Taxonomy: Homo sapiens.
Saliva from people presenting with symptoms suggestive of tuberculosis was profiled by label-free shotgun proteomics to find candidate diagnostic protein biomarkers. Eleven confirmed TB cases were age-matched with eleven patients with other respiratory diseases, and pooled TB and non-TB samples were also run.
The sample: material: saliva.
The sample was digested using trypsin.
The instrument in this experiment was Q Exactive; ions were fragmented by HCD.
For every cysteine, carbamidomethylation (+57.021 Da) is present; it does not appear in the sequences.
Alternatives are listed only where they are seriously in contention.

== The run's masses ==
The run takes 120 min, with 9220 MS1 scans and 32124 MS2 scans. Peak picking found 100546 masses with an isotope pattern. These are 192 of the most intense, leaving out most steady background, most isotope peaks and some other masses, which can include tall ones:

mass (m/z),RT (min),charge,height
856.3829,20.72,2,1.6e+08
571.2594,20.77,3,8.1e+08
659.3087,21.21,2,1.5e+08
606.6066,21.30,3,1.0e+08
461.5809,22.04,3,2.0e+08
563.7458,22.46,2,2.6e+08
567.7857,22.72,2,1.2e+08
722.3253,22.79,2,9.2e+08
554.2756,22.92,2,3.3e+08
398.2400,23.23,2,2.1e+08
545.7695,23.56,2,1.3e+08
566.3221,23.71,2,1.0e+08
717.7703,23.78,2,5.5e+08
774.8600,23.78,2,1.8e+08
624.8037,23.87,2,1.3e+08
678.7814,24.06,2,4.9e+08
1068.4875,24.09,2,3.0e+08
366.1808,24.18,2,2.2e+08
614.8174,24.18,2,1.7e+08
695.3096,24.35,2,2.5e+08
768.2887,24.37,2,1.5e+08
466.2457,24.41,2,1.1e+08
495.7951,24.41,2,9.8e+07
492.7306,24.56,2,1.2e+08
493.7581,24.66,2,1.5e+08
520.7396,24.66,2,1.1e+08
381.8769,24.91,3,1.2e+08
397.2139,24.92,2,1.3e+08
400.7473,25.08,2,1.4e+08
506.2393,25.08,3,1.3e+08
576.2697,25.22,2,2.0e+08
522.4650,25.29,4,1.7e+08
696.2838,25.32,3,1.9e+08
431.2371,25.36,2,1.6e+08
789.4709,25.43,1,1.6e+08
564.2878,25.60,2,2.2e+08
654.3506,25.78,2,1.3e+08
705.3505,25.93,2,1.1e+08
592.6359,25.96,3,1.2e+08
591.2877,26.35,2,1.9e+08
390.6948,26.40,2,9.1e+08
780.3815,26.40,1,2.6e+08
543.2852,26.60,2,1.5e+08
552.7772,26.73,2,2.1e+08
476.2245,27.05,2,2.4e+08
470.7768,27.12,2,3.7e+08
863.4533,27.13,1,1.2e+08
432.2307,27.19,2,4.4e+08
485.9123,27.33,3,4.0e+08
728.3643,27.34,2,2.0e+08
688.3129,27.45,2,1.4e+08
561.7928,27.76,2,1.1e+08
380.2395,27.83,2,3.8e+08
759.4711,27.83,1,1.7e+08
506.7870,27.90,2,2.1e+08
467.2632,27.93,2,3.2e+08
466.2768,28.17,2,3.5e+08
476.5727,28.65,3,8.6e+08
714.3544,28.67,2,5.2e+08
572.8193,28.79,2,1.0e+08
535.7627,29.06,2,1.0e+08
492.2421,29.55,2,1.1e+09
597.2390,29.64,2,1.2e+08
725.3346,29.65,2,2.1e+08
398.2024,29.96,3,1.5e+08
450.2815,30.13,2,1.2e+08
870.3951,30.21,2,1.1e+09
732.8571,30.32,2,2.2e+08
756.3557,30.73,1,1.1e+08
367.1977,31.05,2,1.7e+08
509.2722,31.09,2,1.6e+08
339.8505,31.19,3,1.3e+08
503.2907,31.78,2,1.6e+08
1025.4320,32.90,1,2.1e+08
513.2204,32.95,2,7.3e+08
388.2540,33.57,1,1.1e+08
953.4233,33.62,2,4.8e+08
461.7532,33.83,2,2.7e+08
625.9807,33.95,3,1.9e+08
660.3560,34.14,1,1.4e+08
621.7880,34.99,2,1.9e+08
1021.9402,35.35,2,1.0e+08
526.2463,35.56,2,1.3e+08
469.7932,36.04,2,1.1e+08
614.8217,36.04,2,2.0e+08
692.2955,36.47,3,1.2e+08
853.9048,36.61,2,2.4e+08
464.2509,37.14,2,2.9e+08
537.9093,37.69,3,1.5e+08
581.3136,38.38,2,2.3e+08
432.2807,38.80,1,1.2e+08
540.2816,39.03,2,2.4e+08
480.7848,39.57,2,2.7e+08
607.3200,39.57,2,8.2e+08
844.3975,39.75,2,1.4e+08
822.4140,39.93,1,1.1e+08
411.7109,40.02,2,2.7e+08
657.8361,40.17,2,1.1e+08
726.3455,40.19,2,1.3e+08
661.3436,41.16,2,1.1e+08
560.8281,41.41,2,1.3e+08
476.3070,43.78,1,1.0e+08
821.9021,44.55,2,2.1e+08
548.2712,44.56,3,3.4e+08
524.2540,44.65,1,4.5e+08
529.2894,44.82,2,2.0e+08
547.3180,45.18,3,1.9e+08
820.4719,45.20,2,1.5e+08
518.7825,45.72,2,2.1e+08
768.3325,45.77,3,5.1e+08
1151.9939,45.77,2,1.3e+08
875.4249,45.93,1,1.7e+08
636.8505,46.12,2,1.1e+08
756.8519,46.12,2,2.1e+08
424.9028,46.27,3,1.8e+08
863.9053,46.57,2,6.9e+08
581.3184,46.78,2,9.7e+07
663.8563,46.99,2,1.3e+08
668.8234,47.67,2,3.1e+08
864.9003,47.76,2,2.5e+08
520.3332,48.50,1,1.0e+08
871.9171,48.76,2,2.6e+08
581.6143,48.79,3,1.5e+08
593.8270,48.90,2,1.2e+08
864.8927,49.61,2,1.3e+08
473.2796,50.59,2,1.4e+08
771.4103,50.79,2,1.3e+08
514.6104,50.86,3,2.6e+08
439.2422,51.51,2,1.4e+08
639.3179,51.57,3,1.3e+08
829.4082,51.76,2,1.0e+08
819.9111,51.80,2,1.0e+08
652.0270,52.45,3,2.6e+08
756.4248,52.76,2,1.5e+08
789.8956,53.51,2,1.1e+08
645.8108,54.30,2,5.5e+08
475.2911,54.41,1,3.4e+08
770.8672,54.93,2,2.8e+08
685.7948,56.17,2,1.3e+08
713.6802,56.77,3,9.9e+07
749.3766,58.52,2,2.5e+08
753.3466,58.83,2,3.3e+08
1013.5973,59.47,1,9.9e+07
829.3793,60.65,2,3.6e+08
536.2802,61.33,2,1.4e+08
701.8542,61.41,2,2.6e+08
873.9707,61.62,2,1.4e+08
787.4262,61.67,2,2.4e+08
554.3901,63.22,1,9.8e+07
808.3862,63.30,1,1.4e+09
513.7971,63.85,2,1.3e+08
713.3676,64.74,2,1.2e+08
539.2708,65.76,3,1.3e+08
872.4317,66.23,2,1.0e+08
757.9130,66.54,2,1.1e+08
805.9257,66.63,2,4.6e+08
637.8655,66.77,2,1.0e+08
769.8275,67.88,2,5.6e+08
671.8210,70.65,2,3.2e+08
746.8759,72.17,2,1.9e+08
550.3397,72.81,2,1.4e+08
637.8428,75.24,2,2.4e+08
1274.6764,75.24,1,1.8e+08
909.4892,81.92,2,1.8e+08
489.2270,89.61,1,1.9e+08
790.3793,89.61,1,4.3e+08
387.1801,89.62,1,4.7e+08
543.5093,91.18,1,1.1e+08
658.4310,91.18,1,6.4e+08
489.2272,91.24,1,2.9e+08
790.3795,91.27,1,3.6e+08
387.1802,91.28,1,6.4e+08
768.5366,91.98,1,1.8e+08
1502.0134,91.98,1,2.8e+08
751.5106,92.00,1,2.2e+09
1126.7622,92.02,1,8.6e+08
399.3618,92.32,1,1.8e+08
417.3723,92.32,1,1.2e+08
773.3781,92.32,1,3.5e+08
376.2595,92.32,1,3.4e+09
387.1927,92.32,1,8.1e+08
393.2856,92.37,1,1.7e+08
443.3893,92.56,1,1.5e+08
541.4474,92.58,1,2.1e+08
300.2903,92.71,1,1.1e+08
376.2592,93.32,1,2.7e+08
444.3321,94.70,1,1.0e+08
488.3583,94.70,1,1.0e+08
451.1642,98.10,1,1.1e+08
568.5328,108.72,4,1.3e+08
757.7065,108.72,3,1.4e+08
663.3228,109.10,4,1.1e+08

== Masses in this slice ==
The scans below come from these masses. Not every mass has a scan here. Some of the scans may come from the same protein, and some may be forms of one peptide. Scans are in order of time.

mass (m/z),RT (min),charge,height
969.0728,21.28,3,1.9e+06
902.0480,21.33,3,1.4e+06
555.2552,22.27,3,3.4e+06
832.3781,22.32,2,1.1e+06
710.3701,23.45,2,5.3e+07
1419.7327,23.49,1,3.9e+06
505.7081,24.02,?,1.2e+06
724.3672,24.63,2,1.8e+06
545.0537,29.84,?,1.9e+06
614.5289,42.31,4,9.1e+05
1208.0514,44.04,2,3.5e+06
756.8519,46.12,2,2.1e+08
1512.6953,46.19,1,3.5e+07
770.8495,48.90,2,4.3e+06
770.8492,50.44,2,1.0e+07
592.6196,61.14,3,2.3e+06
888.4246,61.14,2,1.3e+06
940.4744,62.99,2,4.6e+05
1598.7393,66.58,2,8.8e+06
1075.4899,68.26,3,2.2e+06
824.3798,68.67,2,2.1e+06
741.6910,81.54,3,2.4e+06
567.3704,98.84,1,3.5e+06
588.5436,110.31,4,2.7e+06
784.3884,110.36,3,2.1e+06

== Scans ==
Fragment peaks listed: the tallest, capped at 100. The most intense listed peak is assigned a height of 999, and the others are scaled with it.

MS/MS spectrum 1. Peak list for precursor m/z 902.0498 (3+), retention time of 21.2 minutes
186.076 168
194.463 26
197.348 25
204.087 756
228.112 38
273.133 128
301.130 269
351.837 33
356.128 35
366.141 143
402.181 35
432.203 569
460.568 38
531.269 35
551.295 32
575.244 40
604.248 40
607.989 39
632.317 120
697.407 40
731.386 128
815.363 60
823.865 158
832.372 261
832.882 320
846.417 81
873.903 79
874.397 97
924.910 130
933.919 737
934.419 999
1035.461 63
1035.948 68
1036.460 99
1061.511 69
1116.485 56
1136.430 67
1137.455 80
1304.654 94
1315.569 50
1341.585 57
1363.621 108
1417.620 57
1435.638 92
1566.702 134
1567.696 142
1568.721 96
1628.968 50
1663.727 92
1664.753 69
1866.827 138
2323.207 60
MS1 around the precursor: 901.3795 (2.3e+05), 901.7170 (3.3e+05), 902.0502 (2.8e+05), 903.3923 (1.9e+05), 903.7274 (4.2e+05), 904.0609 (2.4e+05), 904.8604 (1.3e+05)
Fragment assignments:
* 432.203 = y3 +PCR
* 531.269 = y4 +V
* 632.317 = y5 +T
* 731.386 = y6 +V
* 846.417 = y7 +D
* 1061.511 = y9 +SQ
* 1363.621 = y12 +TNS
* 301.130 = b2 +HY
* 402.181 = b3 +T
* 273.133 = a2
* 186.076 = ox HexNAc-H2O
* 204.087 = ox HexNAc
* 366.141 = ox HexHexNAc
* 832.372 = Y0 2+
* 933.919 = Y1 2+
* 1035.461 = Y2 2+
* 1116.485 = Y3 2+
* 1663.727 = Y0
* 1866.827 = Y1
* 934.419 = Y1 2+ isotope
Rank 1: HYTNSSQDVTVPCR carrying about 1038 Da of N-glycan of unsettled composition, taking the precursor as the M+2 isotope peak
ID confidence: probable
From: Immunoglobulin alpha-2 heavy chain (P0DOX2) (or a close relative)

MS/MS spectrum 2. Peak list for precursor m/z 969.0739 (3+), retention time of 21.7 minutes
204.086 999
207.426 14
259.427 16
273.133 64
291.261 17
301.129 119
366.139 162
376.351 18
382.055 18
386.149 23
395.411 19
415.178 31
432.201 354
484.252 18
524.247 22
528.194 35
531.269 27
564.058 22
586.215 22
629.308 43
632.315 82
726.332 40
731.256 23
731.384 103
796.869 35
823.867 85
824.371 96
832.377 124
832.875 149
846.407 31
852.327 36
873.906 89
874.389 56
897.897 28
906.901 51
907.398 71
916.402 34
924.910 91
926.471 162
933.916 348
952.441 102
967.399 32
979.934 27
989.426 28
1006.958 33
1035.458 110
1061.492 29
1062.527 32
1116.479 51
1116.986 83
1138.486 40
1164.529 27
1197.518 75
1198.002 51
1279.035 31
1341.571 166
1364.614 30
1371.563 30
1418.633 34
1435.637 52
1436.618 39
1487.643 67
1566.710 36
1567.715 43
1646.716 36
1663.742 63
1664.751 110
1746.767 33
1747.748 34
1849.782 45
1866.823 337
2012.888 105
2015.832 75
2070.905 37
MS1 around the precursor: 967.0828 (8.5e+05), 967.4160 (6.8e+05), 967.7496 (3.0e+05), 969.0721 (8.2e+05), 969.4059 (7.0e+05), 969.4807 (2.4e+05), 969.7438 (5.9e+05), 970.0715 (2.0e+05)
Fragment assignments:
* 432.201 = y3 +PCR
* 531.269 = y4 +V
* 632.315 = y5 +T
* 731.384 = y6 +V
* 846.407 = y7 +D
* 1061.492 = y9 +SQ
* 301.129 = b2 +HY
* 415.178 = y3-NH3
* 273.133 = a2
* 204.086 = ox HexNAc
* 366.139 = ox HexHexNAc
* 528.194 = ox Hex2HexNAc
* 832.377 = Y0 2+
* 933.916 = Y1 2+
* 1035.458 = Y2 2+
* 1663.742 = Y0
* 1866.823 = Y1
* 2012.888 = Y1+Fuc
* 832.875 = Y0 2+ isotope
* 1664.751 = Y0 isotope
Rank 1: HYTN(+1241.45)SSQDVTVPCR
ID confidence: probable
From: Immunoglobulin alpha-2 heavy chain (P0DOX2) (or a close relative)

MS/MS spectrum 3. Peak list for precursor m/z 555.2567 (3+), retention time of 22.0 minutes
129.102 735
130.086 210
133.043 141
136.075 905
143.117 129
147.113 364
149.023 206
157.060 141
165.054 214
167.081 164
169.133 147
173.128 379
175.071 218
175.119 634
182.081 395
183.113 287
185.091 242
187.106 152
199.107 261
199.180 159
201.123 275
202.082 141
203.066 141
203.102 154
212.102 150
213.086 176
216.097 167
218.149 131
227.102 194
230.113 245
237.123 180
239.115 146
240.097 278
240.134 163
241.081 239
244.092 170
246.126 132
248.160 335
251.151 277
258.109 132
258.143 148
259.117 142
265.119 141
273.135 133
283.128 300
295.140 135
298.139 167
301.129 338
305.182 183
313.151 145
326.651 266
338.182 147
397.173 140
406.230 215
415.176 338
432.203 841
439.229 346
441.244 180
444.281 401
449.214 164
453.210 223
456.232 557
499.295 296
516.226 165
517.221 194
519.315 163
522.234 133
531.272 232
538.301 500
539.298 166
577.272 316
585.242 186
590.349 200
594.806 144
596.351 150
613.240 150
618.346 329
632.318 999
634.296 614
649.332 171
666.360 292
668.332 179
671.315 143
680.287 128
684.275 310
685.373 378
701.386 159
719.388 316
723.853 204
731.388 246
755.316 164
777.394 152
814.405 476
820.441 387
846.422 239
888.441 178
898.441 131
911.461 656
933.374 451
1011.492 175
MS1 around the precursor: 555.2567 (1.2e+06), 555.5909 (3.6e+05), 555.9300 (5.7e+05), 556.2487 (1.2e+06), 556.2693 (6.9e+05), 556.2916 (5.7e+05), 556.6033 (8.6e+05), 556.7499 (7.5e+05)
Fragment assignments:
* 175.119 = y1 +R
* 432.203 = y3 +PC
* 531.272 = y4 +V
* 632.318 = y5 +T
* 731.388 = y6 +V
* 846.422 = y7 +D
* 301.129 = b2 +HY
* 516.226 = b4 +TN
* 933.374 = b8
* 415.176 = y3-NH3
* 585.242 = b5-H2O
* 273.135 = a2
* 133.043 = Imm-C(cam)
* 136.075 = Imm-Y
Rank 1: HYTNSSQDVTVPCR
ID confidence: secure
From: Immunoglobulin alpha-2 heavy chain (P0DOX2) (or a close relative)
Apparently also in the isolation window: DSQEEEKTEALTSAK, 3+, precursor 555.93. Ions: y1 147.113, b2 203.066, y2 218.149, y3 305.182, y4 406.230, y5 519.315, y6 590.349, y8 820.441

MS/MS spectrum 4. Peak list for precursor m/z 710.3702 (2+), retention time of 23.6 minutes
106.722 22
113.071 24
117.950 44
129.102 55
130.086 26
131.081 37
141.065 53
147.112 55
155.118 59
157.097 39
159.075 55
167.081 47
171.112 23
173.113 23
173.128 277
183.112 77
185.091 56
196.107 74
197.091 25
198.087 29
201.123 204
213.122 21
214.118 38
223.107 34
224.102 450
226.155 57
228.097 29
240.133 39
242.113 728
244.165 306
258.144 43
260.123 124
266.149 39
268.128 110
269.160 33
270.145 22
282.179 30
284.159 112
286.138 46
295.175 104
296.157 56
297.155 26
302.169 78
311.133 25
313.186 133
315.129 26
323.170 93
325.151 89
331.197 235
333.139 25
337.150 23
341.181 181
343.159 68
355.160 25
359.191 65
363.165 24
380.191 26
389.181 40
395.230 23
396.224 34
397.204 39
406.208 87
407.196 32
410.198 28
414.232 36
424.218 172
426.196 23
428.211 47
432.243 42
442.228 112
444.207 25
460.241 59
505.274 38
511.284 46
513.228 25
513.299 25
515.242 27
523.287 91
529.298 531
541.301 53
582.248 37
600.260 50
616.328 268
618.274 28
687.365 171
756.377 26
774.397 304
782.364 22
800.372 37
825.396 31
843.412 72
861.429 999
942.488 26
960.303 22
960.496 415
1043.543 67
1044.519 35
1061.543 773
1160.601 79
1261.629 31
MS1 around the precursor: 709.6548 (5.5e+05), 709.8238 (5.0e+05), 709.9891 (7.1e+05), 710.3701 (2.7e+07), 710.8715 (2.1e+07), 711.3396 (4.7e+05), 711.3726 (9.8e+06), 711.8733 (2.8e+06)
Fragment assignments:
* 147.112 = y1 +K
* 244.165 = y2 +P
* 331.197 = y3 +S
* 432.243 = y4 +T
* 529.298 = y5 +P
* 616.328 = y6 +S
* 687.365 = y7 +A
* 774.397 = y8 +S
* 861.429 = y9 +S
* 960.496 = y10 +V
* 1061.543 = y11 +T
* 159.075 = b2 +GT
* 260.123 = b3 +T
* 359.191 = b4 +V
* 460.241 = b5 +T
* 129.102 = y1-H2O
* 130.086 = y1-NH3
* 226.155 = y2-H2O
* 313.186 = y3-H2O
* 414.232 = y4-H2O
* 511.284 = y5-H2O
* 843.412 = y9-H2O
* 942.488 = y10-H2O
* 1043.543 = y11-H2O
* 1044.519 = y11-NH3
* 141.065 = b2-H2O
* 242.113 = b3-H2O
* 341.181 = b4-H2O
* 442.228 = b5-H2O
* 541.301 = b6-H2O
* 131.081 = a2
* 157.097 = int SP-CO
* 167.081 = int SP-H2O
* 173.128 = int TV-CO
* 183.112 = int TV-H2O
* 185.091 = int SP
* 201.123 = int TV
* 268.128 = int SPT-H2O
* 284.159 = int TTV-H2O
* 286.138 = int SPT
* 302.169 = int TTV
* 333.139 = int SSAS
* 343.159 = int SASP
Rank 1: GTTVTVSSASPTSPK
ID confidence: secure
From: Immunoglobulin alpha-2 heavy chain (P0DOX2)

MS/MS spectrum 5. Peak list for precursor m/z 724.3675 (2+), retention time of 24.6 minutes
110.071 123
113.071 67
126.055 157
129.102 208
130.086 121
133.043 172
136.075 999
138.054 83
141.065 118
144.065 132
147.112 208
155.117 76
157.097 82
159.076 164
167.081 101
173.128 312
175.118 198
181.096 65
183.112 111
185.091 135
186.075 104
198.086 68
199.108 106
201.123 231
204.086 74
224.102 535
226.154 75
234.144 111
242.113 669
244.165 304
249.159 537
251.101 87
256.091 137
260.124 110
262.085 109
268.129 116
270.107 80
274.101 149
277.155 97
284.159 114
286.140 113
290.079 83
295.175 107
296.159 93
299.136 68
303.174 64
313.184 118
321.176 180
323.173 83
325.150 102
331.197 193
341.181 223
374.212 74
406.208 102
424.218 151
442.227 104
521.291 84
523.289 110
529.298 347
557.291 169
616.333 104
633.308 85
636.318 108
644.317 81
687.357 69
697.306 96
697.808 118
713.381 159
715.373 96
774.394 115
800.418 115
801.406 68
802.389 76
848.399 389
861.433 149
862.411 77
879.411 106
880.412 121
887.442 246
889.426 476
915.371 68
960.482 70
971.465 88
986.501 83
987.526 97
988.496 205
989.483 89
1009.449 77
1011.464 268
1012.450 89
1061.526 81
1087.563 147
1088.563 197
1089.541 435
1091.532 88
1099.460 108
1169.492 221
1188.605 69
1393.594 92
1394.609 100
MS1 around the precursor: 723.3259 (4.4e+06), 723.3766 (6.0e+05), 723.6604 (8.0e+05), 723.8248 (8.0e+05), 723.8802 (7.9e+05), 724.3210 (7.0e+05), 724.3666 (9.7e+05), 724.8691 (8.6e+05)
Fragment assignments: -
Rank 1: unassigned

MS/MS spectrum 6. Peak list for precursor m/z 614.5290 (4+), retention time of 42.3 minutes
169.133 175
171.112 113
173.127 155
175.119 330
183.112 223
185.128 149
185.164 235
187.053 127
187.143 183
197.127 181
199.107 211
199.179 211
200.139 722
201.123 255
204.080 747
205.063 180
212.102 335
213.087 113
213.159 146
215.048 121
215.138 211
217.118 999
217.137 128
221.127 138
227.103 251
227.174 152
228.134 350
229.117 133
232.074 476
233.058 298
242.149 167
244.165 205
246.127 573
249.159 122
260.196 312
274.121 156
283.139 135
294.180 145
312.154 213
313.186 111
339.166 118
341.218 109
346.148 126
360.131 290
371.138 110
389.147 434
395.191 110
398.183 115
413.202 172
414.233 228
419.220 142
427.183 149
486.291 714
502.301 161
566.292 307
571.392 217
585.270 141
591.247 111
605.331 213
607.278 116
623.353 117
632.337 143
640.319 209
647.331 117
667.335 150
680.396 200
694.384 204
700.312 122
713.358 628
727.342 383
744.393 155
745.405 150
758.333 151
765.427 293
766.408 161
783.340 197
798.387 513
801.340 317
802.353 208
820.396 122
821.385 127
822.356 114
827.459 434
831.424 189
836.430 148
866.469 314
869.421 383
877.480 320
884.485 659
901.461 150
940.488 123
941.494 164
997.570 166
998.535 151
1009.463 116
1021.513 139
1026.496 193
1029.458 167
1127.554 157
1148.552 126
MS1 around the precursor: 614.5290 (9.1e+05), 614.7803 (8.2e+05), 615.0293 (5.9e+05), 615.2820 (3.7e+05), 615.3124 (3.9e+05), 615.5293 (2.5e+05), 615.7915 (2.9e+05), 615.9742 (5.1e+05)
Fragment assignments:
* 260.196 = y2 +LK
* 486.291 = y4 +PE
* 623.353 = y5 +H
* 694.384 = y6 +A
* 765.427 = y7 +A
* 866.469 = y8 +T
* 1026.496 = y9 +C
* 1127.554 = y10 +T
* 232.074 = b2 +CA
* 360.131 = b3 +Q
* 591.247 = b10 2+
* 605.331 = y5-H2O
* 1009.463 = y9-NH3
* 204.080 = a2
Rank 1: CAQPWNHGETFTCTAAHPELK
ID confidence: secure
From: Immunoglobulin alpha-2 heavy chain (P0DOX2) (or a close relative)

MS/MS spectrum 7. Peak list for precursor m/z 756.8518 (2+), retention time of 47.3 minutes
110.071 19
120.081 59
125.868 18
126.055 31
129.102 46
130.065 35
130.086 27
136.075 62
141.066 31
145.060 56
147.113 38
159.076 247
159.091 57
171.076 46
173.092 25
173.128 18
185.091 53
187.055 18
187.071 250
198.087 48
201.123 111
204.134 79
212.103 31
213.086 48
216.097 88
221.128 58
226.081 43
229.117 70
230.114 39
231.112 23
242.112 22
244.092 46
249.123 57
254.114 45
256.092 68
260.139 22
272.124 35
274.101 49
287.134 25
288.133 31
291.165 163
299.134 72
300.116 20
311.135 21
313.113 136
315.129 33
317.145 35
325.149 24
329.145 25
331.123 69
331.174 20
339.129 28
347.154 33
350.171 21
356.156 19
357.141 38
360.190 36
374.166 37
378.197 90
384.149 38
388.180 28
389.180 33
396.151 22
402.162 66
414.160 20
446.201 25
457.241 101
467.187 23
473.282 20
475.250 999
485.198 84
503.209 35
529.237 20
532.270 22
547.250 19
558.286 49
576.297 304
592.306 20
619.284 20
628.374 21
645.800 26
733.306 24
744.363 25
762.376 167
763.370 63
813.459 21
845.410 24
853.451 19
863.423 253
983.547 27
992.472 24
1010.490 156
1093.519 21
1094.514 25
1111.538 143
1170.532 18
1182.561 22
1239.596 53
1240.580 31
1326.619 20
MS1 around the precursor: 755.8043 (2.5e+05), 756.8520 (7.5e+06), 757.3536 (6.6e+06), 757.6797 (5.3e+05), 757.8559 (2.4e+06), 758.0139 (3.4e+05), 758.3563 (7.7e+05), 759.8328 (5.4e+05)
Fragment assignments:
* 147.113 = y1 +K
* 204.134 = y2 +G
* 291.165 = y3 +S
* 378.197 = y4 +S
* 475.250 = y5 +P
* 576.297 = y6 +T
* 762.376 = y7 +W
* 863.423 = y8 +T
* 1010.490 = y9 +F
* 1111.538 = y10 +T
* 1239.596 = y12 +GA
* 1326.619 = y13 +S
* 187.071 = b2 +DA
* 274.101 = b3 +S
* 331.123 = b4 +G
* 402.162 = b5 +A
* 503.209 = b6 +T
* 129.102 = y1-H2O
* 130.086 = y1-NH3
* 360.190 = y4-H2O
* 457.241 = y5-H2O
* 558.286 = y6-H2O
* 744.363 = y7-H2O
* 845.410 = y8-H2O
* 992.472 = y9-H2O
* 1093.519 = y10-H2O
* 1094.514 = y10-NH3
* 256.092 = b3-H2O
* 313.113 = b4-H2O
* 384.149 = b5-H2O
* 485.198 = b6-H2O
* 733.306 = b8-H2O
* 159.076 = a2
* 374.166 = a5
* 145.060 = int SG
* 173.092 = int AT
* 185.091 = int PS
* 198.087 = int ASG-H2O
* 212.103 = int GAT-H2O
* 216.097 = int ASG
* 221.128 = int TF-CO
* 230.114 = int GAT
* 231.112 = int TF-H2O
* 249.123 = int TF
* 254.114 = int PSS-H2O
* 260.139 = int TW-CO
* 272.124 = int PSS
* 287.134 = int ASGA
* 288.133 = int TW
* 317.145 = int SGAT
* 329.145 = int PSSG
* 350.171 = int TFT
* 389.180 = int TWT
* 120.081 = Imm-F
* 159.091 = Imm-W
Rank 1: DASGATFTWTPSSGK
ID confidence: secure
From: Immunoglobulin alpha-2 heavy chain (P0DOX2) (or a close relative)

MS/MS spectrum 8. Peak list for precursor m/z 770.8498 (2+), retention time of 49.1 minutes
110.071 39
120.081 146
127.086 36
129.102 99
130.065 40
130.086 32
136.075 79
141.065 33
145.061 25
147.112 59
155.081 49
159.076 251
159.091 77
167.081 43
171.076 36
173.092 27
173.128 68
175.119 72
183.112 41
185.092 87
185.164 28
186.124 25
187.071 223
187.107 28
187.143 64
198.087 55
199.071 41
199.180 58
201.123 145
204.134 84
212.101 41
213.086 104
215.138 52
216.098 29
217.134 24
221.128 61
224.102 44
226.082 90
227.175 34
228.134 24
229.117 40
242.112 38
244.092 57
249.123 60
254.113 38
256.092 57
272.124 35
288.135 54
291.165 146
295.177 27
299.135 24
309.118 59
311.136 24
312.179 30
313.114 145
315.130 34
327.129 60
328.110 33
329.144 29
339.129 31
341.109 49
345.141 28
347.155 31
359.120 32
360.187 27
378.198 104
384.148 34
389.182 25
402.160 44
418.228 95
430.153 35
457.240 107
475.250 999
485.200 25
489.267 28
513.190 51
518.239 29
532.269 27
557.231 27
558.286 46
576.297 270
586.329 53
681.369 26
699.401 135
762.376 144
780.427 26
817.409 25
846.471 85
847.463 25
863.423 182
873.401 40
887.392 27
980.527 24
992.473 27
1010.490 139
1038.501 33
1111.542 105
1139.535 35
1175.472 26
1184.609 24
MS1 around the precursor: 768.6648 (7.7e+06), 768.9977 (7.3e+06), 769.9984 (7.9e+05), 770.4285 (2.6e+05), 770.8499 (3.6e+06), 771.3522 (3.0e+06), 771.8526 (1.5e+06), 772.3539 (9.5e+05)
Against scan 7, this peptide measures about 28.00 Da heavier. The peaks in common include scan 7's y2, y3, y4, y5, y6, y7, y8 and y9. Shifted by that mass: that scan's y10 to 1139.535.
Fragment assignments:
* 147.112 = y1 +K
* 204.134 = y2 +G
* 291.165 = y3 +S
* 378.198 = y4 +S
* 475.250 = y5 +P
* 576.297 = y6 +T
* 762.376 = y7 +W
* 863.423 = y8 +T
* 1010.490 = y9 +F
* 1139.535 = y10 +T(+27.99)
* 187.071 = b2 +DA
* 402.160 = b5 +SGA
* 129.102 = y1-H2O
* 130.086 = y1-NH3
* 186.124 = y2-H2O
* 187.107 = y2-NH3
* 360.187 = y4-H2O
* 457.240 = y5-H2O
* 558.286 = y6-H2O
* 992.473 = y9-H2O
* 256.092 = b3-H2O
* 313.114 = b4-H2O
* 384.148 = b5-H2O
* 513.190 = b6-H2O
* 159.076 = a2
* 145.061 = int SG
* 167.081 = int PS-H2O
* 185.092 = int PS
* 198.087 = int ASG-H2O
* 216.098 = int ASG
* 221.128 = int FT-CO
* 249.123 = int FT
* 254.113 = int PSS-H2O
* 272.124 = int PSS
* 288.135 = int TW
* 329.144 = int PSSG
* 345.141 = int SGAT(+27.99)
* 389.182 = int TWT
* 120.081 = Imm-F
* 159.091 = Imm-W
Rank 1: DASGAT(+27.99)FTWTPSSGK
ID confidence: favoured
Other candidates: DAS(+27.99)GATFTWTPSSGK [outside chance]
From: Immunoglobulin alpha-2 heavy chain (P0DOX2) (or a close relative)

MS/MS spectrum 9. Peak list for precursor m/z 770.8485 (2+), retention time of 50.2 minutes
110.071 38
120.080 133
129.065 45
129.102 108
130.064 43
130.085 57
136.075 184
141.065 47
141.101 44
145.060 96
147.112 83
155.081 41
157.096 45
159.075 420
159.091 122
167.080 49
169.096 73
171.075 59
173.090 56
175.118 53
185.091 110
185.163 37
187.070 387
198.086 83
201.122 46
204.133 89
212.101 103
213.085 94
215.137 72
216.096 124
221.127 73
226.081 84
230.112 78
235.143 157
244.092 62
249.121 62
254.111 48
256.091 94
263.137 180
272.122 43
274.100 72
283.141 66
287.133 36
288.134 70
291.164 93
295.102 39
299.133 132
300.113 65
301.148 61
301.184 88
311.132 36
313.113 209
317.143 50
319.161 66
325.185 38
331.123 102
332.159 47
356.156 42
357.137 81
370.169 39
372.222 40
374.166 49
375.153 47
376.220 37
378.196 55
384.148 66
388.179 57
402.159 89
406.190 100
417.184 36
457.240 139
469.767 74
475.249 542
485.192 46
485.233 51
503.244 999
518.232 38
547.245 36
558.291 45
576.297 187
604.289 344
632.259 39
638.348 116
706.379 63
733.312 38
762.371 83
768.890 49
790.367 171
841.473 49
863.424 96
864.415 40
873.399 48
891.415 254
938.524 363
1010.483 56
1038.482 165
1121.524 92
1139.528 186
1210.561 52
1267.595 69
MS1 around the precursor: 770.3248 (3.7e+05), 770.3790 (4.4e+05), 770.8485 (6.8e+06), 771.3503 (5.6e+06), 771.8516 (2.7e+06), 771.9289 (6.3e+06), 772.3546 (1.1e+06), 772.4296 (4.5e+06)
Against scan 7, the neutral mass is about 27.99 Da heavier. The peaks in common include that scan's b2, b3, b4, b5, y1 and y2. Moved by the same mass: that scan's y3 to 319.161, y4 to 406.190, y5 to 503.244, y6 to 604.289, y7 to 790.367.
Fragment assignments:
* 147.112 = y1 +K
* 204.133 = y2 +G
* 319.161 = y3 +S(+27.99)
* 406.190 = y4 +S
* 503.244 = y5 +P
* 604.289 = y6 +T
* 790.367 = y7 +W
* 891.415 = y8 +T
* 1038.482 = y9 +F
* 1139.528 = y10 +T
* 1210.561 = y11 +A
* 1267.595 = y12 +G
* 187.070 = b2 +DA
* 274.100 = b3 +S
* 331.123 = b4 +G
* 402.159 = b5 +A
* 129.102 = y1-H2O
* 130.085 = y1-NH3
* 301.148 = y3-H2O
* 388.179 = y4-H2O
* 485.233 = y5-H2O
* 873.399 = y8-H2O
* 1121.524 = y10-H2O
* 256.091 = b3-H2O
* 313.113 = b4-H2O
* 384.148 = b5-H2O
* 485.192 = b6-H2O
* 632.259 = b7-H2O
* 733.312 = b8-H2O
* 159.075 = a2
* 374.166 = a5
* 129.065 = int GA
* 145.060 = int SG
* 155.081 = int AT-H2O
* 157.096 = int PS-CO
* 167.080 = int PS-H2O
* 173.090 = int AT
* 185.091 = int PS
* 198.086 = int ASG-H2O
* 212.101 = int GAT-H2O
* 216.096 = int ASG
* 221.127 = int TF-CO
* 230.112 = int GAT
* 249.121 = int TF
* 287.133 = int ASGA
* 288.134 = int TW
* 317.143 = int SGAT
* 357.137 = int PSS(+27.99)G
* 120.080 = Imm-F
* 159.091 = Imm-W
Rank 1: DASGATFTWTPSS(+27.99)GK
ID confidence: uncertain
Other candidates: DASGATFTWTPS(+27.99)SGK [outside chance]
From: Immunoglobulin alpha-2 heavy chain (P0DOX2) (or a close relative)

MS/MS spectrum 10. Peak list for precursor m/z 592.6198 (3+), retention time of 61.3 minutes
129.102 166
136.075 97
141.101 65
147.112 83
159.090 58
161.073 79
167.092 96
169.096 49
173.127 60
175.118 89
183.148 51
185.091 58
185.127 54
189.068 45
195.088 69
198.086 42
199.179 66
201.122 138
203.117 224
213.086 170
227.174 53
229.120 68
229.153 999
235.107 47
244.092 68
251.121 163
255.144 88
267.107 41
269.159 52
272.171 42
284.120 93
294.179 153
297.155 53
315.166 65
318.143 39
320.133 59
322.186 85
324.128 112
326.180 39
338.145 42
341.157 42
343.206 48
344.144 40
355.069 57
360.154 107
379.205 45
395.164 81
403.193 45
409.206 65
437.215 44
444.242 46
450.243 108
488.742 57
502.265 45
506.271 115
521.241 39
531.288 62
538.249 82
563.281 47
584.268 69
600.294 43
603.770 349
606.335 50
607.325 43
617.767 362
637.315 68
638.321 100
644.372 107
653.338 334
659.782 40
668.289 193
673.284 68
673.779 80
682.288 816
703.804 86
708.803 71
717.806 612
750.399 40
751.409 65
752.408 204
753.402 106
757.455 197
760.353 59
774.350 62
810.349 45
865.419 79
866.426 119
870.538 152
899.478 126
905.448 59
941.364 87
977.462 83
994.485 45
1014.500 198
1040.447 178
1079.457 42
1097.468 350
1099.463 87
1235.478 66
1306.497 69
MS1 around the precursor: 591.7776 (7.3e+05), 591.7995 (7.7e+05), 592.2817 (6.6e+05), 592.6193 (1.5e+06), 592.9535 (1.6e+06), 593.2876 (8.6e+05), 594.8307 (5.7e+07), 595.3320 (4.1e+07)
Fragment assignments:
* 229.153 = y2 +PL
* 315.166 = b3 +KGE
* 563.281 = b5 +TF
* 1040.447 = b9
* 1097.468 = b10 +G
* 617.767 = b11 2+ +H
* 682.288 = b12 2+ +E
* 717.806 = b13 2+ +A
* 774.350 = b14 2+ +L
* 169.096 = b2-NH3
* 297.155 = b3-H2O
* 1079.457 = b10-H2O
* 673.284 = b12-H2O 2+
* 673.779 = b12-NH3 2+
* 708.803 = b13-H2O 2+
* 320.133 = int HEA-H2O
* 324.128 = int GHE
* 338.145 = int HEA
* 395.164 = int GHEA
Rank 1: KGETFSCMVGHEALPL
ID confidence: secure
From: Immunoglobulin alpha-2 heavy chain (P0DOX2) (or a close relative)

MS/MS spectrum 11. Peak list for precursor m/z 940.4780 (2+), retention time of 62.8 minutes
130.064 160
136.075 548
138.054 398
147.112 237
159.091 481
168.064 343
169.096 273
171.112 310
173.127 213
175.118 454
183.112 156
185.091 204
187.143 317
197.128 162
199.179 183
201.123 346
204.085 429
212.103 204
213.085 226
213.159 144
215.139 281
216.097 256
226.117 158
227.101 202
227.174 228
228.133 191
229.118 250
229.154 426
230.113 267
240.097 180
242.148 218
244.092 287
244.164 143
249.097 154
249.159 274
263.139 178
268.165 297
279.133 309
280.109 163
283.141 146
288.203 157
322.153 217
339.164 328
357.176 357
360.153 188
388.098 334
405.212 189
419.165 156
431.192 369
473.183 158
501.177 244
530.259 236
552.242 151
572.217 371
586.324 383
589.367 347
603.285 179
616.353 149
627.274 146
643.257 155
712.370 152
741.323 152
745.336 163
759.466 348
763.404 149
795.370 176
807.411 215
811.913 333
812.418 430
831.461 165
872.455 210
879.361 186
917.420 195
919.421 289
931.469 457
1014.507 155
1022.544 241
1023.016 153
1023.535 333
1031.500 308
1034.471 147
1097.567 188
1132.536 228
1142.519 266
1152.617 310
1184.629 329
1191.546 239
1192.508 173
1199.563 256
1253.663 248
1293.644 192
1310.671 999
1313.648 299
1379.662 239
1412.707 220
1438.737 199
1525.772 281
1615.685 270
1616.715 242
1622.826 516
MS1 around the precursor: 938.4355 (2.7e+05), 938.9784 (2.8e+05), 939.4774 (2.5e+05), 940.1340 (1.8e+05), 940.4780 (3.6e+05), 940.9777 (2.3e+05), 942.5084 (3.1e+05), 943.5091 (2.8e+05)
Fragment assignments:
* 175.118 = y1 +R
* 288.203 = y2 +L
* 589.367 = y5 +TSI
* 759.466 = y7 +AV
* 1152.617 = y10 +T(+27.99)TY
* 1253.663 = y11 +T
* 1310.671 = y12 +G
* 1438.737 = y13 +Q
* 1525.772 = y14 +S
* 763.404 = y14 2+
* 1622.826 = y15 +P
* 811.913 = y15 2+
* 627.274 = b6
* 1192.508 = b11
* 1293.644 = y12-NH3
* 240.097 = b2-H2O
* 552.242 = b5-H2O
* 230.113 = a2
* 931.469 = precursor-H2O 2+
* 136.075 = Imm-Y
* 812.418 = y15 2+ isotope
Rank 1: QEPSQGTT(+27.99)TYAVTSILR
ID confidence: uncertain
Other candidates: QEPSQGTTT(+27.99)YAVTSILR [uncertain]
From: Immunoglobulin alpha-2 heavy chain (P0DOX2) (or a close relative)

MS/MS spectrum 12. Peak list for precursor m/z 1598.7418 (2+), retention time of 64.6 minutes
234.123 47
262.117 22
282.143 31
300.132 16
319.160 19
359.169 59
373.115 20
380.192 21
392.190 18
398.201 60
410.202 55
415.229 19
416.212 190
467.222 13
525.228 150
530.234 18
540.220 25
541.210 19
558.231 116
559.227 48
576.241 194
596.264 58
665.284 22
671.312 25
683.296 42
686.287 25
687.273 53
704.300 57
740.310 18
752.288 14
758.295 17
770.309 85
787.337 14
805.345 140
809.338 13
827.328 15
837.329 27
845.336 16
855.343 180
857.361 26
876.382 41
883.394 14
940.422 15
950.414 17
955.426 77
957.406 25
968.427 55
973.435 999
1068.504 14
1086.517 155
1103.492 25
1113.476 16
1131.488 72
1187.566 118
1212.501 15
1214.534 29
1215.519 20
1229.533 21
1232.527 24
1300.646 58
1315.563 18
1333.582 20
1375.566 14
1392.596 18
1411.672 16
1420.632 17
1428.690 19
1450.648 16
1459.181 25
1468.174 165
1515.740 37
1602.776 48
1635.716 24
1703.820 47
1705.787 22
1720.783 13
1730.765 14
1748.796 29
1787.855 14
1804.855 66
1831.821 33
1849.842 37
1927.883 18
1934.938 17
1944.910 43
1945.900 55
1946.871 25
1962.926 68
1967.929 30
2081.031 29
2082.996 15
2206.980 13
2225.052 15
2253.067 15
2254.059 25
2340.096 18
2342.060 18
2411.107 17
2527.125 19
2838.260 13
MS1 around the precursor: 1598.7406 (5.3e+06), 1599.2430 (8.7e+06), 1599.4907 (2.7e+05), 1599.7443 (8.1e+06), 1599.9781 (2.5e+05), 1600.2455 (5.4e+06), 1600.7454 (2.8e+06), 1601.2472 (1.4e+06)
Fragment assignments:
* 319.160 = y3 +DGK
* 416.212 = y4 +P
* 576.241 = y5 +C
* 704.300 = y6 +Q
* 805.345 = y7 +T
* 876.382 = y8 +A
* 973.435 = y9 +P
* 1086.517 = y10 +L
* 1187.566 = y11 +T
* 1300.646 = y12 +L
* 1515.740 = y14 +SQ
* 1602.776 = y15 +S
* 1703.820 = y16 +T
* 1804.855 = y17 +T
* 1967.929 = y18 +Y
* 2081.031 = y19 +L
* 2253.067 = y21 +GD
* 2340.096 = y22 +S
* 2411.107 = y23 +A
* 1468.174 = y28 2+
* 262.117 = b2 +NF
* 359.169 = b3 +P
* 671.312 = b6 +PSQ
* 1229.533 = b12
* 1392.596 = b13 +Y
* 398.201 = y4-H2O
* 558.231 = y5-H2O
* 686.287 = y6-H2O
* 687.273 = y6-NH3
* 787.337 = y7-H2O
* 955.426 = y9-H2O
* 1068.504 = y10-H2O
* 1411.672 = y13-NH3
* 1787.855 = y17-NH3
* 1459.181 = y28-H2O 2+
* 1212.501 = b12-NH3
* 1375.566 = b13-NH3
* 2206.980 = b21-NH3
* 234.123 = a2
* 282.143 = int PPS
* 373.115 = int CPD
* 410.202 = int PPSQ
* 525.228 = int PPSQD
* 596.264 = int PPSQDA
* 2254.059 = y21 isotope
Rank 1: NFPPSQDASGDLYTTSSQLTLPATQCPDGK
ID confidence: secure
From: Immunoglobulin alpha-2 heavy chain (P0DOX2) (or a close relative)

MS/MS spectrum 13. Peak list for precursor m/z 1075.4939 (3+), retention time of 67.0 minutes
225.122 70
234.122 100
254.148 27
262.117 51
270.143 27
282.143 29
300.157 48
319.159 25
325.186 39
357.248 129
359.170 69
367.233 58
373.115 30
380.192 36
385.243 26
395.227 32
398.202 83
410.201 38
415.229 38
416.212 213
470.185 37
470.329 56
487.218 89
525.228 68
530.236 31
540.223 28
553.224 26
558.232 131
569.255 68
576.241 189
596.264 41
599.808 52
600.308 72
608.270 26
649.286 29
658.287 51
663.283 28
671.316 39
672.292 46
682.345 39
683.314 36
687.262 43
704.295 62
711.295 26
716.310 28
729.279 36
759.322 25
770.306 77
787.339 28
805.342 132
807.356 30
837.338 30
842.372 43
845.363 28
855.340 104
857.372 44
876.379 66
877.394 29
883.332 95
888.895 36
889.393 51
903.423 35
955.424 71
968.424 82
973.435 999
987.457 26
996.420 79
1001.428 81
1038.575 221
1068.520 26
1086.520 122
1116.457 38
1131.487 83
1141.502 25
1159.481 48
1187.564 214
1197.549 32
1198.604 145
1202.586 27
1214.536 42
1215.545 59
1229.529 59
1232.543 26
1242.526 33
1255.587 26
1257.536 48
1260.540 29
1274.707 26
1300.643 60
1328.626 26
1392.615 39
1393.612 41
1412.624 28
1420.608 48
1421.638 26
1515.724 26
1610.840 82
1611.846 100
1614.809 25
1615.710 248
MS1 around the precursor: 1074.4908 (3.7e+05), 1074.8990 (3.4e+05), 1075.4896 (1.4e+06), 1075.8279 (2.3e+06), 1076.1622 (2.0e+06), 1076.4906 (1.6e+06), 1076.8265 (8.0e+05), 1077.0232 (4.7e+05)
Fragment assignments: -
Rank 1: no peptide assigned

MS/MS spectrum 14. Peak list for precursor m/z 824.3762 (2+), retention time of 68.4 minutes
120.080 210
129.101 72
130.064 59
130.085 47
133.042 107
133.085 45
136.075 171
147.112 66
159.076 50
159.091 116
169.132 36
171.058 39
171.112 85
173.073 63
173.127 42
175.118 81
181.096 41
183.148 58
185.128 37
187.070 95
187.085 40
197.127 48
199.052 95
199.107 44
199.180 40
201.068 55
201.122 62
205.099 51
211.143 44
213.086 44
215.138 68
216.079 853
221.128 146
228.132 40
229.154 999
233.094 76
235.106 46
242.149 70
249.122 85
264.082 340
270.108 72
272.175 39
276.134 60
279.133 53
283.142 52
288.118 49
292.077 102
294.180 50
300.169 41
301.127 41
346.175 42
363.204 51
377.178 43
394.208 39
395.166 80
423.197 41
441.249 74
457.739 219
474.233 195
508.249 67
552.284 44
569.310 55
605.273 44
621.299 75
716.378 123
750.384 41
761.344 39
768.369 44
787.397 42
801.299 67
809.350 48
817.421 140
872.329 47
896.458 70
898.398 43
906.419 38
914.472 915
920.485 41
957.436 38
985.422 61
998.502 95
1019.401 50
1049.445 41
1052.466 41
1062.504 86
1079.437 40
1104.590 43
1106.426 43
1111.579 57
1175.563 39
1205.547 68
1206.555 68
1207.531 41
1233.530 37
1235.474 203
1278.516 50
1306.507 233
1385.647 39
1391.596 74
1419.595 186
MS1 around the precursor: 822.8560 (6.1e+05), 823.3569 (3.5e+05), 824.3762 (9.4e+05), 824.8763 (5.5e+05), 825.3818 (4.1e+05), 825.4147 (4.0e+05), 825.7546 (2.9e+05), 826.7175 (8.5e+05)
Fragment assignments:
* 229.154 = y2 +PL
* 187.070 = b2 +GE
* 288.118 = b3 +T
* 1106.426 = b10
* 1235.474 = b11 +E
* 1306.507 = b12 +A
* 1419.595 = b13 +L
* 211.143 = y2-H2O
* 270.108 = b3-H2O
* 159.076 = a2
* 1278.516 = a12
* 1391.596 = a13
* 395.166 = int GHEA
* 423.197 = int VGHE
* 120.080 = Imm-F
* 133.042 = Imm-C(cam)
Rank 1: GETFSCMVGHEALPL
ID confidence: favoured
From: Immunoglobulin alpha-2 heavy chain (P0DOX2) (or a close relative), if the peptide is right

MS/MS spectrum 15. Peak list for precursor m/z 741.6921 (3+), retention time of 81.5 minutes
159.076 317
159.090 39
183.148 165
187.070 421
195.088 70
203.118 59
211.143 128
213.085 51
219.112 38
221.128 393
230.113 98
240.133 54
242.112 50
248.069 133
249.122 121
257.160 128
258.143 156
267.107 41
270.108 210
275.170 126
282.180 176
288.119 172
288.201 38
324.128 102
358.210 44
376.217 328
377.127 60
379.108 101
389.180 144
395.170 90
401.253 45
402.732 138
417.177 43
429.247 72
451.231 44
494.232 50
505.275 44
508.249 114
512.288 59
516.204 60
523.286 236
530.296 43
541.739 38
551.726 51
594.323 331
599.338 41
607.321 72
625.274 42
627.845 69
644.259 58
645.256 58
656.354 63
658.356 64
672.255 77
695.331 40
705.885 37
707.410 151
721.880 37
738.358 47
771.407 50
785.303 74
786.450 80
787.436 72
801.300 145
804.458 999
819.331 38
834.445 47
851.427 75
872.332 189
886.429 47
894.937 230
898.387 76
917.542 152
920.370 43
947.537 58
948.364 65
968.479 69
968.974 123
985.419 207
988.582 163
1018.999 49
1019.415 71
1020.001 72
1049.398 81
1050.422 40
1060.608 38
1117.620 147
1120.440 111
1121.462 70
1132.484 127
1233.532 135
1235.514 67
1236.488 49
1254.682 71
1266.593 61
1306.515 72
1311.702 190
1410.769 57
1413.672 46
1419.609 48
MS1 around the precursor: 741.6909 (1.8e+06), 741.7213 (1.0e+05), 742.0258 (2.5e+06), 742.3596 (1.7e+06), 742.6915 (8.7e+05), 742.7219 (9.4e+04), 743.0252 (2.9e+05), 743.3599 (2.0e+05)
Fragment assignments:
* 275.170 = y2 +QK
* 376.217 = y3 +T
* 523.286 = y4 +F
* 594.323 = y5 +A
* 707.410 = y6 +L
* 804.458 = y7 +P
* 402.732 = y7 2+
* 917.542 = y8 +L
* 988.582 = y9 +A
* 1117.620 = y10 +E
* 1254.682 = y11 +H
* 627.845 = y11 2+
* 1311.702 = y12 +G
* 656.354 = y12 2+
* 1410.769 = y13 +V
* 705.885 = y13 2+
* 771.407 = y14 2+ +M
* 851.427 = y15 2+ +C
* 894.937 = y16 2+ +S
* 968.479 = y17 2+ +F
* 1018.999 = y18 2+ +T
* 187.070 = b2 +GE
* 288.119 = b3 +T
* 1306.515 = b12
* 1419.609 = b13 +L
* 257.160 = y2-H2O
* 258.143 = y2-NH3
* 358.210 = y3-H2O
* 505.275 = y4-H2O
* 786.450 = y7-H2O
* 787.436 = y7-NH3
* 886.429 = y16-NH3 2+
* 270.108 = b3-H2O
* 417.177 = b4-H2O
* 159.076 = a2
* 183.148 = int LP-CO
* 195.088 = int GH
* 211.143 = int LP
* 219.112 = int AF
* 221.128 = int TF-CO
* 230.113 = int TQ
* 248.069 = int SC
* 249.122 = int TF
* 267.107 = int HE
* 282.180 = int ALP
* 324.128 = int GHE
* 379.108 = int SCM
* 429.247 = int PLAF
* 451.231 = int HEAL
* 530.296 = int PLAFT
* 658.356 = int PLAFTQ
* 968.974 = y17 2+ isotope
Rank 1: GETFSCMVGHEALPLAFTQK
ID confidence: secure
From: Immunoglobulin alpha-2 heavy chain (P0DOX2) (or a close relative)

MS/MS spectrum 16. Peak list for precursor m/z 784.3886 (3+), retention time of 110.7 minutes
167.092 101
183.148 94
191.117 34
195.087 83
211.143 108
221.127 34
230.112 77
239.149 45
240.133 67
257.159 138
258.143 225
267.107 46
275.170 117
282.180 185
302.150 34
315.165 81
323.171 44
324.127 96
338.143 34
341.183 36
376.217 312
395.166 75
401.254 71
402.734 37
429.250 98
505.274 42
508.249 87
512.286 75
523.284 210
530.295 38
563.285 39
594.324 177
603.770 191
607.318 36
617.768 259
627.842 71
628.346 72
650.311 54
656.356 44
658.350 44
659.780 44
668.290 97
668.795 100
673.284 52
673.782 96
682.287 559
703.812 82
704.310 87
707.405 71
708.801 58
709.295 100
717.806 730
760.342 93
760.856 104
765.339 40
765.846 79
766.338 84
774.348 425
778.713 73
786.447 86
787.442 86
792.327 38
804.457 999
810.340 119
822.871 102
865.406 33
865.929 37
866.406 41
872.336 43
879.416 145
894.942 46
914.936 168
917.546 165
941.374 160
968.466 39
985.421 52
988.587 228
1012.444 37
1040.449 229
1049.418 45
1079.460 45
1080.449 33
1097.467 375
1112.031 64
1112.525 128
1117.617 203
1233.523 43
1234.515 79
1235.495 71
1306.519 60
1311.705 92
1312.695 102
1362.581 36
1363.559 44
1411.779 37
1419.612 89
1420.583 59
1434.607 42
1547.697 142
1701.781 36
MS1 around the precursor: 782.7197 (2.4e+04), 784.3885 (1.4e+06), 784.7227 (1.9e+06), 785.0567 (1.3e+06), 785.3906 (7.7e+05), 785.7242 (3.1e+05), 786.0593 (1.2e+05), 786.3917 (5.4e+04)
Against scan 15, the neutral mass is about 128.09 Da heavier. Shared peaks include that scan's y8, y9, y10, y11 2+, y12, y12 2+, y16 2+ and y17 2+. Moved by the same mass: that scan's b2 to 315.165 (b3 here), b12 to 1434.607 (b13 here), b13 to 1547.697 (b14 here).
Fragment assignments:
* 275.170 = y2 +QK
* 376.217 = y3 +T
* 523.284 = y4 +F
* 594.324 = y5 +A
* 707.405 = y6 +L
* 804.457 = y7 +P
* 402.734 = y7 2+
* 917.546 = y8 +L
* 988.587 = y9 +A
* 1117.617 = y10 +E
* 627.842 = y11 2+ +H
* 1311.705 = y12 +G
* 656.356 = y12 2+
* 894.942 = y16 2+
* 968.466 = y17 2+ +F
* 1112.031 = y20 2+ +GET
* 315.165 = b3 +KGE
* 563.285 = b5 +TF
* 650.311 = b6 +S
* 810.340 = b7 +C
* 941.374 = b8 +M
* 1040.449 = b9 +V
* 1097.467 = b10 +G
* 1234.515 = b11 +H
* 617.768 = b11 2+
* 1363.559 = b12 +E
* 682.287 = b12 2+
* 1434.607 = b13 +A
* 717.806 = b13 2+
* 1547.697 = b14 +L
* 774.348 = b14 2+
* 822.871 = b15 2+ +P
* 879.416 = b16 2+ +L
* 914.936 = b17 2+ +A
* 257.159 = y2-H2O
* 258.143 = y2-NH3
* 505.274 = y4-H2O
* 786.447 = y7-H2O
* 792.327 = b7-H2O
* 1079.460 = b10-H2O
* 1080.449 = b10-NH3
* 673.284 = b12-H2O 2+
* 673.782 = b12-NH3 2+
* 708.801 = b13-H2O 2+
* 709.295 = b13-NH3 2+
* 765.339 = b14-H2O 2+
* 778.713 = precursor-NH3 3+
* 167.092 = int GH-CO
* 183.148 = int LP-CO
* 195.087 = int GH
* 211.143 = int LP
* 230.112 = int TQ
* 267.107 = int HE
* 282.180 = int ALP
* 324.127 = int GHE
* 338.143 = int HEA
* 395.166 = int GHEA
* 429.250 = int PLAF
* 530.295 = int PLAFT
* 658.350 = int PLAFTQ
* 628.346 = y11 2+ isotope
* 1112.525 = y20 2+ isotope
Rank 1: KGETFSCMVGHEALPLAFTQK
ID confidence: secure
From: Immunoglobulin alpha-2 heavy chain (P0DOX2) (or a close relative)

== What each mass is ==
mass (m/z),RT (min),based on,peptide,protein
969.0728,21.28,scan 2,HYTN(+1241.45)SSQDVTVPCR,Immunoglobulin alpha-2 heavy chain (P0DOX2) (or a close relative)
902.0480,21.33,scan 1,"HYTNSSQDVTVPCR with an N-glycan of about 1038 Da, composition not settled, taking the precursor as the M+2 isotope peak",Immunoglobulin alpha-2 heavy chain (P0DOX2) (or a close relative)
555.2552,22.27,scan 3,HYTNSSQDVTVPCR,Immunoglobulin alpha-2 heavy chain (P0DOX2) (or a close relative)
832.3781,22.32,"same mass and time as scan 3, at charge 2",HYTNSSQDVTVPCR,Immunoglobulin alpha-2 heavy chain (P0DOX2) (or a close relative)
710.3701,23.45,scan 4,GTTVTVSSASPTSPK,Immunoglobulin alpha-2 heavy chain (P0DOX2)
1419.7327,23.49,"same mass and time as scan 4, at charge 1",GTTVTVSSASPTSPK,Immunoglobulin alpha-2 heavy chain (P0DOX2)
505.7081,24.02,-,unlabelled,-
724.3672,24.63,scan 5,unlabelled,-
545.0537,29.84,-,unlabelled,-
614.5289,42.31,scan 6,CAQPWNHGETFTCTAAHPELK,Immunoglobulin alpha-2 heavy chain (P0DOX2) (or a close relative)
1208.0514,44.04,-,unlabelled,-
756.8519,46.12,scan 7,DASGATFTWTPSSGK,Immunoglobulin alpha-2 heavy chain (P0DOX2) (or a close relative)
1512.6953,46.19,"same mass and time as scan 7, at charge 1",DASGATFTWTPSSGK,Immunoglobulin alpha-2 heavy chain (P0DOX2) (or a close relative)
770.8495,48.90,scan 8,DASGAT(+27.99)FTWTPSSGK (site uncertain),Immunoglobulin alpha-2 heavy chain (P0DOX2) (or a close relative)
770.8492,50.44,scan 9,DASGATFTWTPSS(+27.99)GK (site uncertain),Immunoglobulin alpha-2 heavy chain (P0DOX2) (or a close relative)
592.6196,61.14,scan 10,KGETFSCMVGHEALPL,Immunoglobulin alpha-2 heavy chain (P0DOX2) (or a close relative)
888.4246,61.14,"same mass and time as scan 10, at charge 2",KGETFSCMVGHEALPL,Immunoglobulin alpha-2 heavy chain (P0DOX2) (or a close relative)
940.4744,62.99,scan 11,QEPSQGTT(+27.99)TYAVTSILR (site uncertain),Immunoglobulin alpha-2 heavy chain (P0DOX2) (or a close relative)
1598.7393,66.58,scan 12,NFPPSQDASGDLYTTSSQLTLPATQCPDGK,Immunoglobulin alpha-2 heavy chain (P0DOX2) (or a close relative)
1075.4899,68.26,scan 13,unlabelled,-
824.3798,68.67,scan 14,GETFSCMVGHEALPL (uncertain),"Immunoglobulin alpha-2 heavy chain (P0DOX2) (or a close relative), if the peptide is right"
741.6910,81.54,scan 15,GETFSCMVGHEALPLAFTQK,Immunoglobulin alpha-2 heavy chain (P0DOX2) (or a close relative)
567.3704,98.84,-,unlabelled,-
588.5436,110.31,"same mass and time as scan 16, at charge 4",KGETFSCMVGHEALPLAFTQK,Immunoglobulin alpha-2 heavy chain (P0DOX2) (or a close relative)
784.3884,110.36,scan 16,KGETFSCMVGHEALPLAFTQK,Immunoglobulin alpha-2 heavy chain (P0DOX2) (or a close relative)

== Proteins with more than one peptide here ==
- Scans 1, 2, 3, 4, 6, 7, 8, 9, 10, 11, 12, 15 and 16: 9 peptides of Immunoglobulin alpha-2 heavy chain (P0DOX2). These scans cover residues 108-122, 167-196, 204-217, 256-270, 294-314, 385-401 and 409-429 of its 455 residues. 8 of the peptides could also come from a close relative. Scan 14 may belong here too.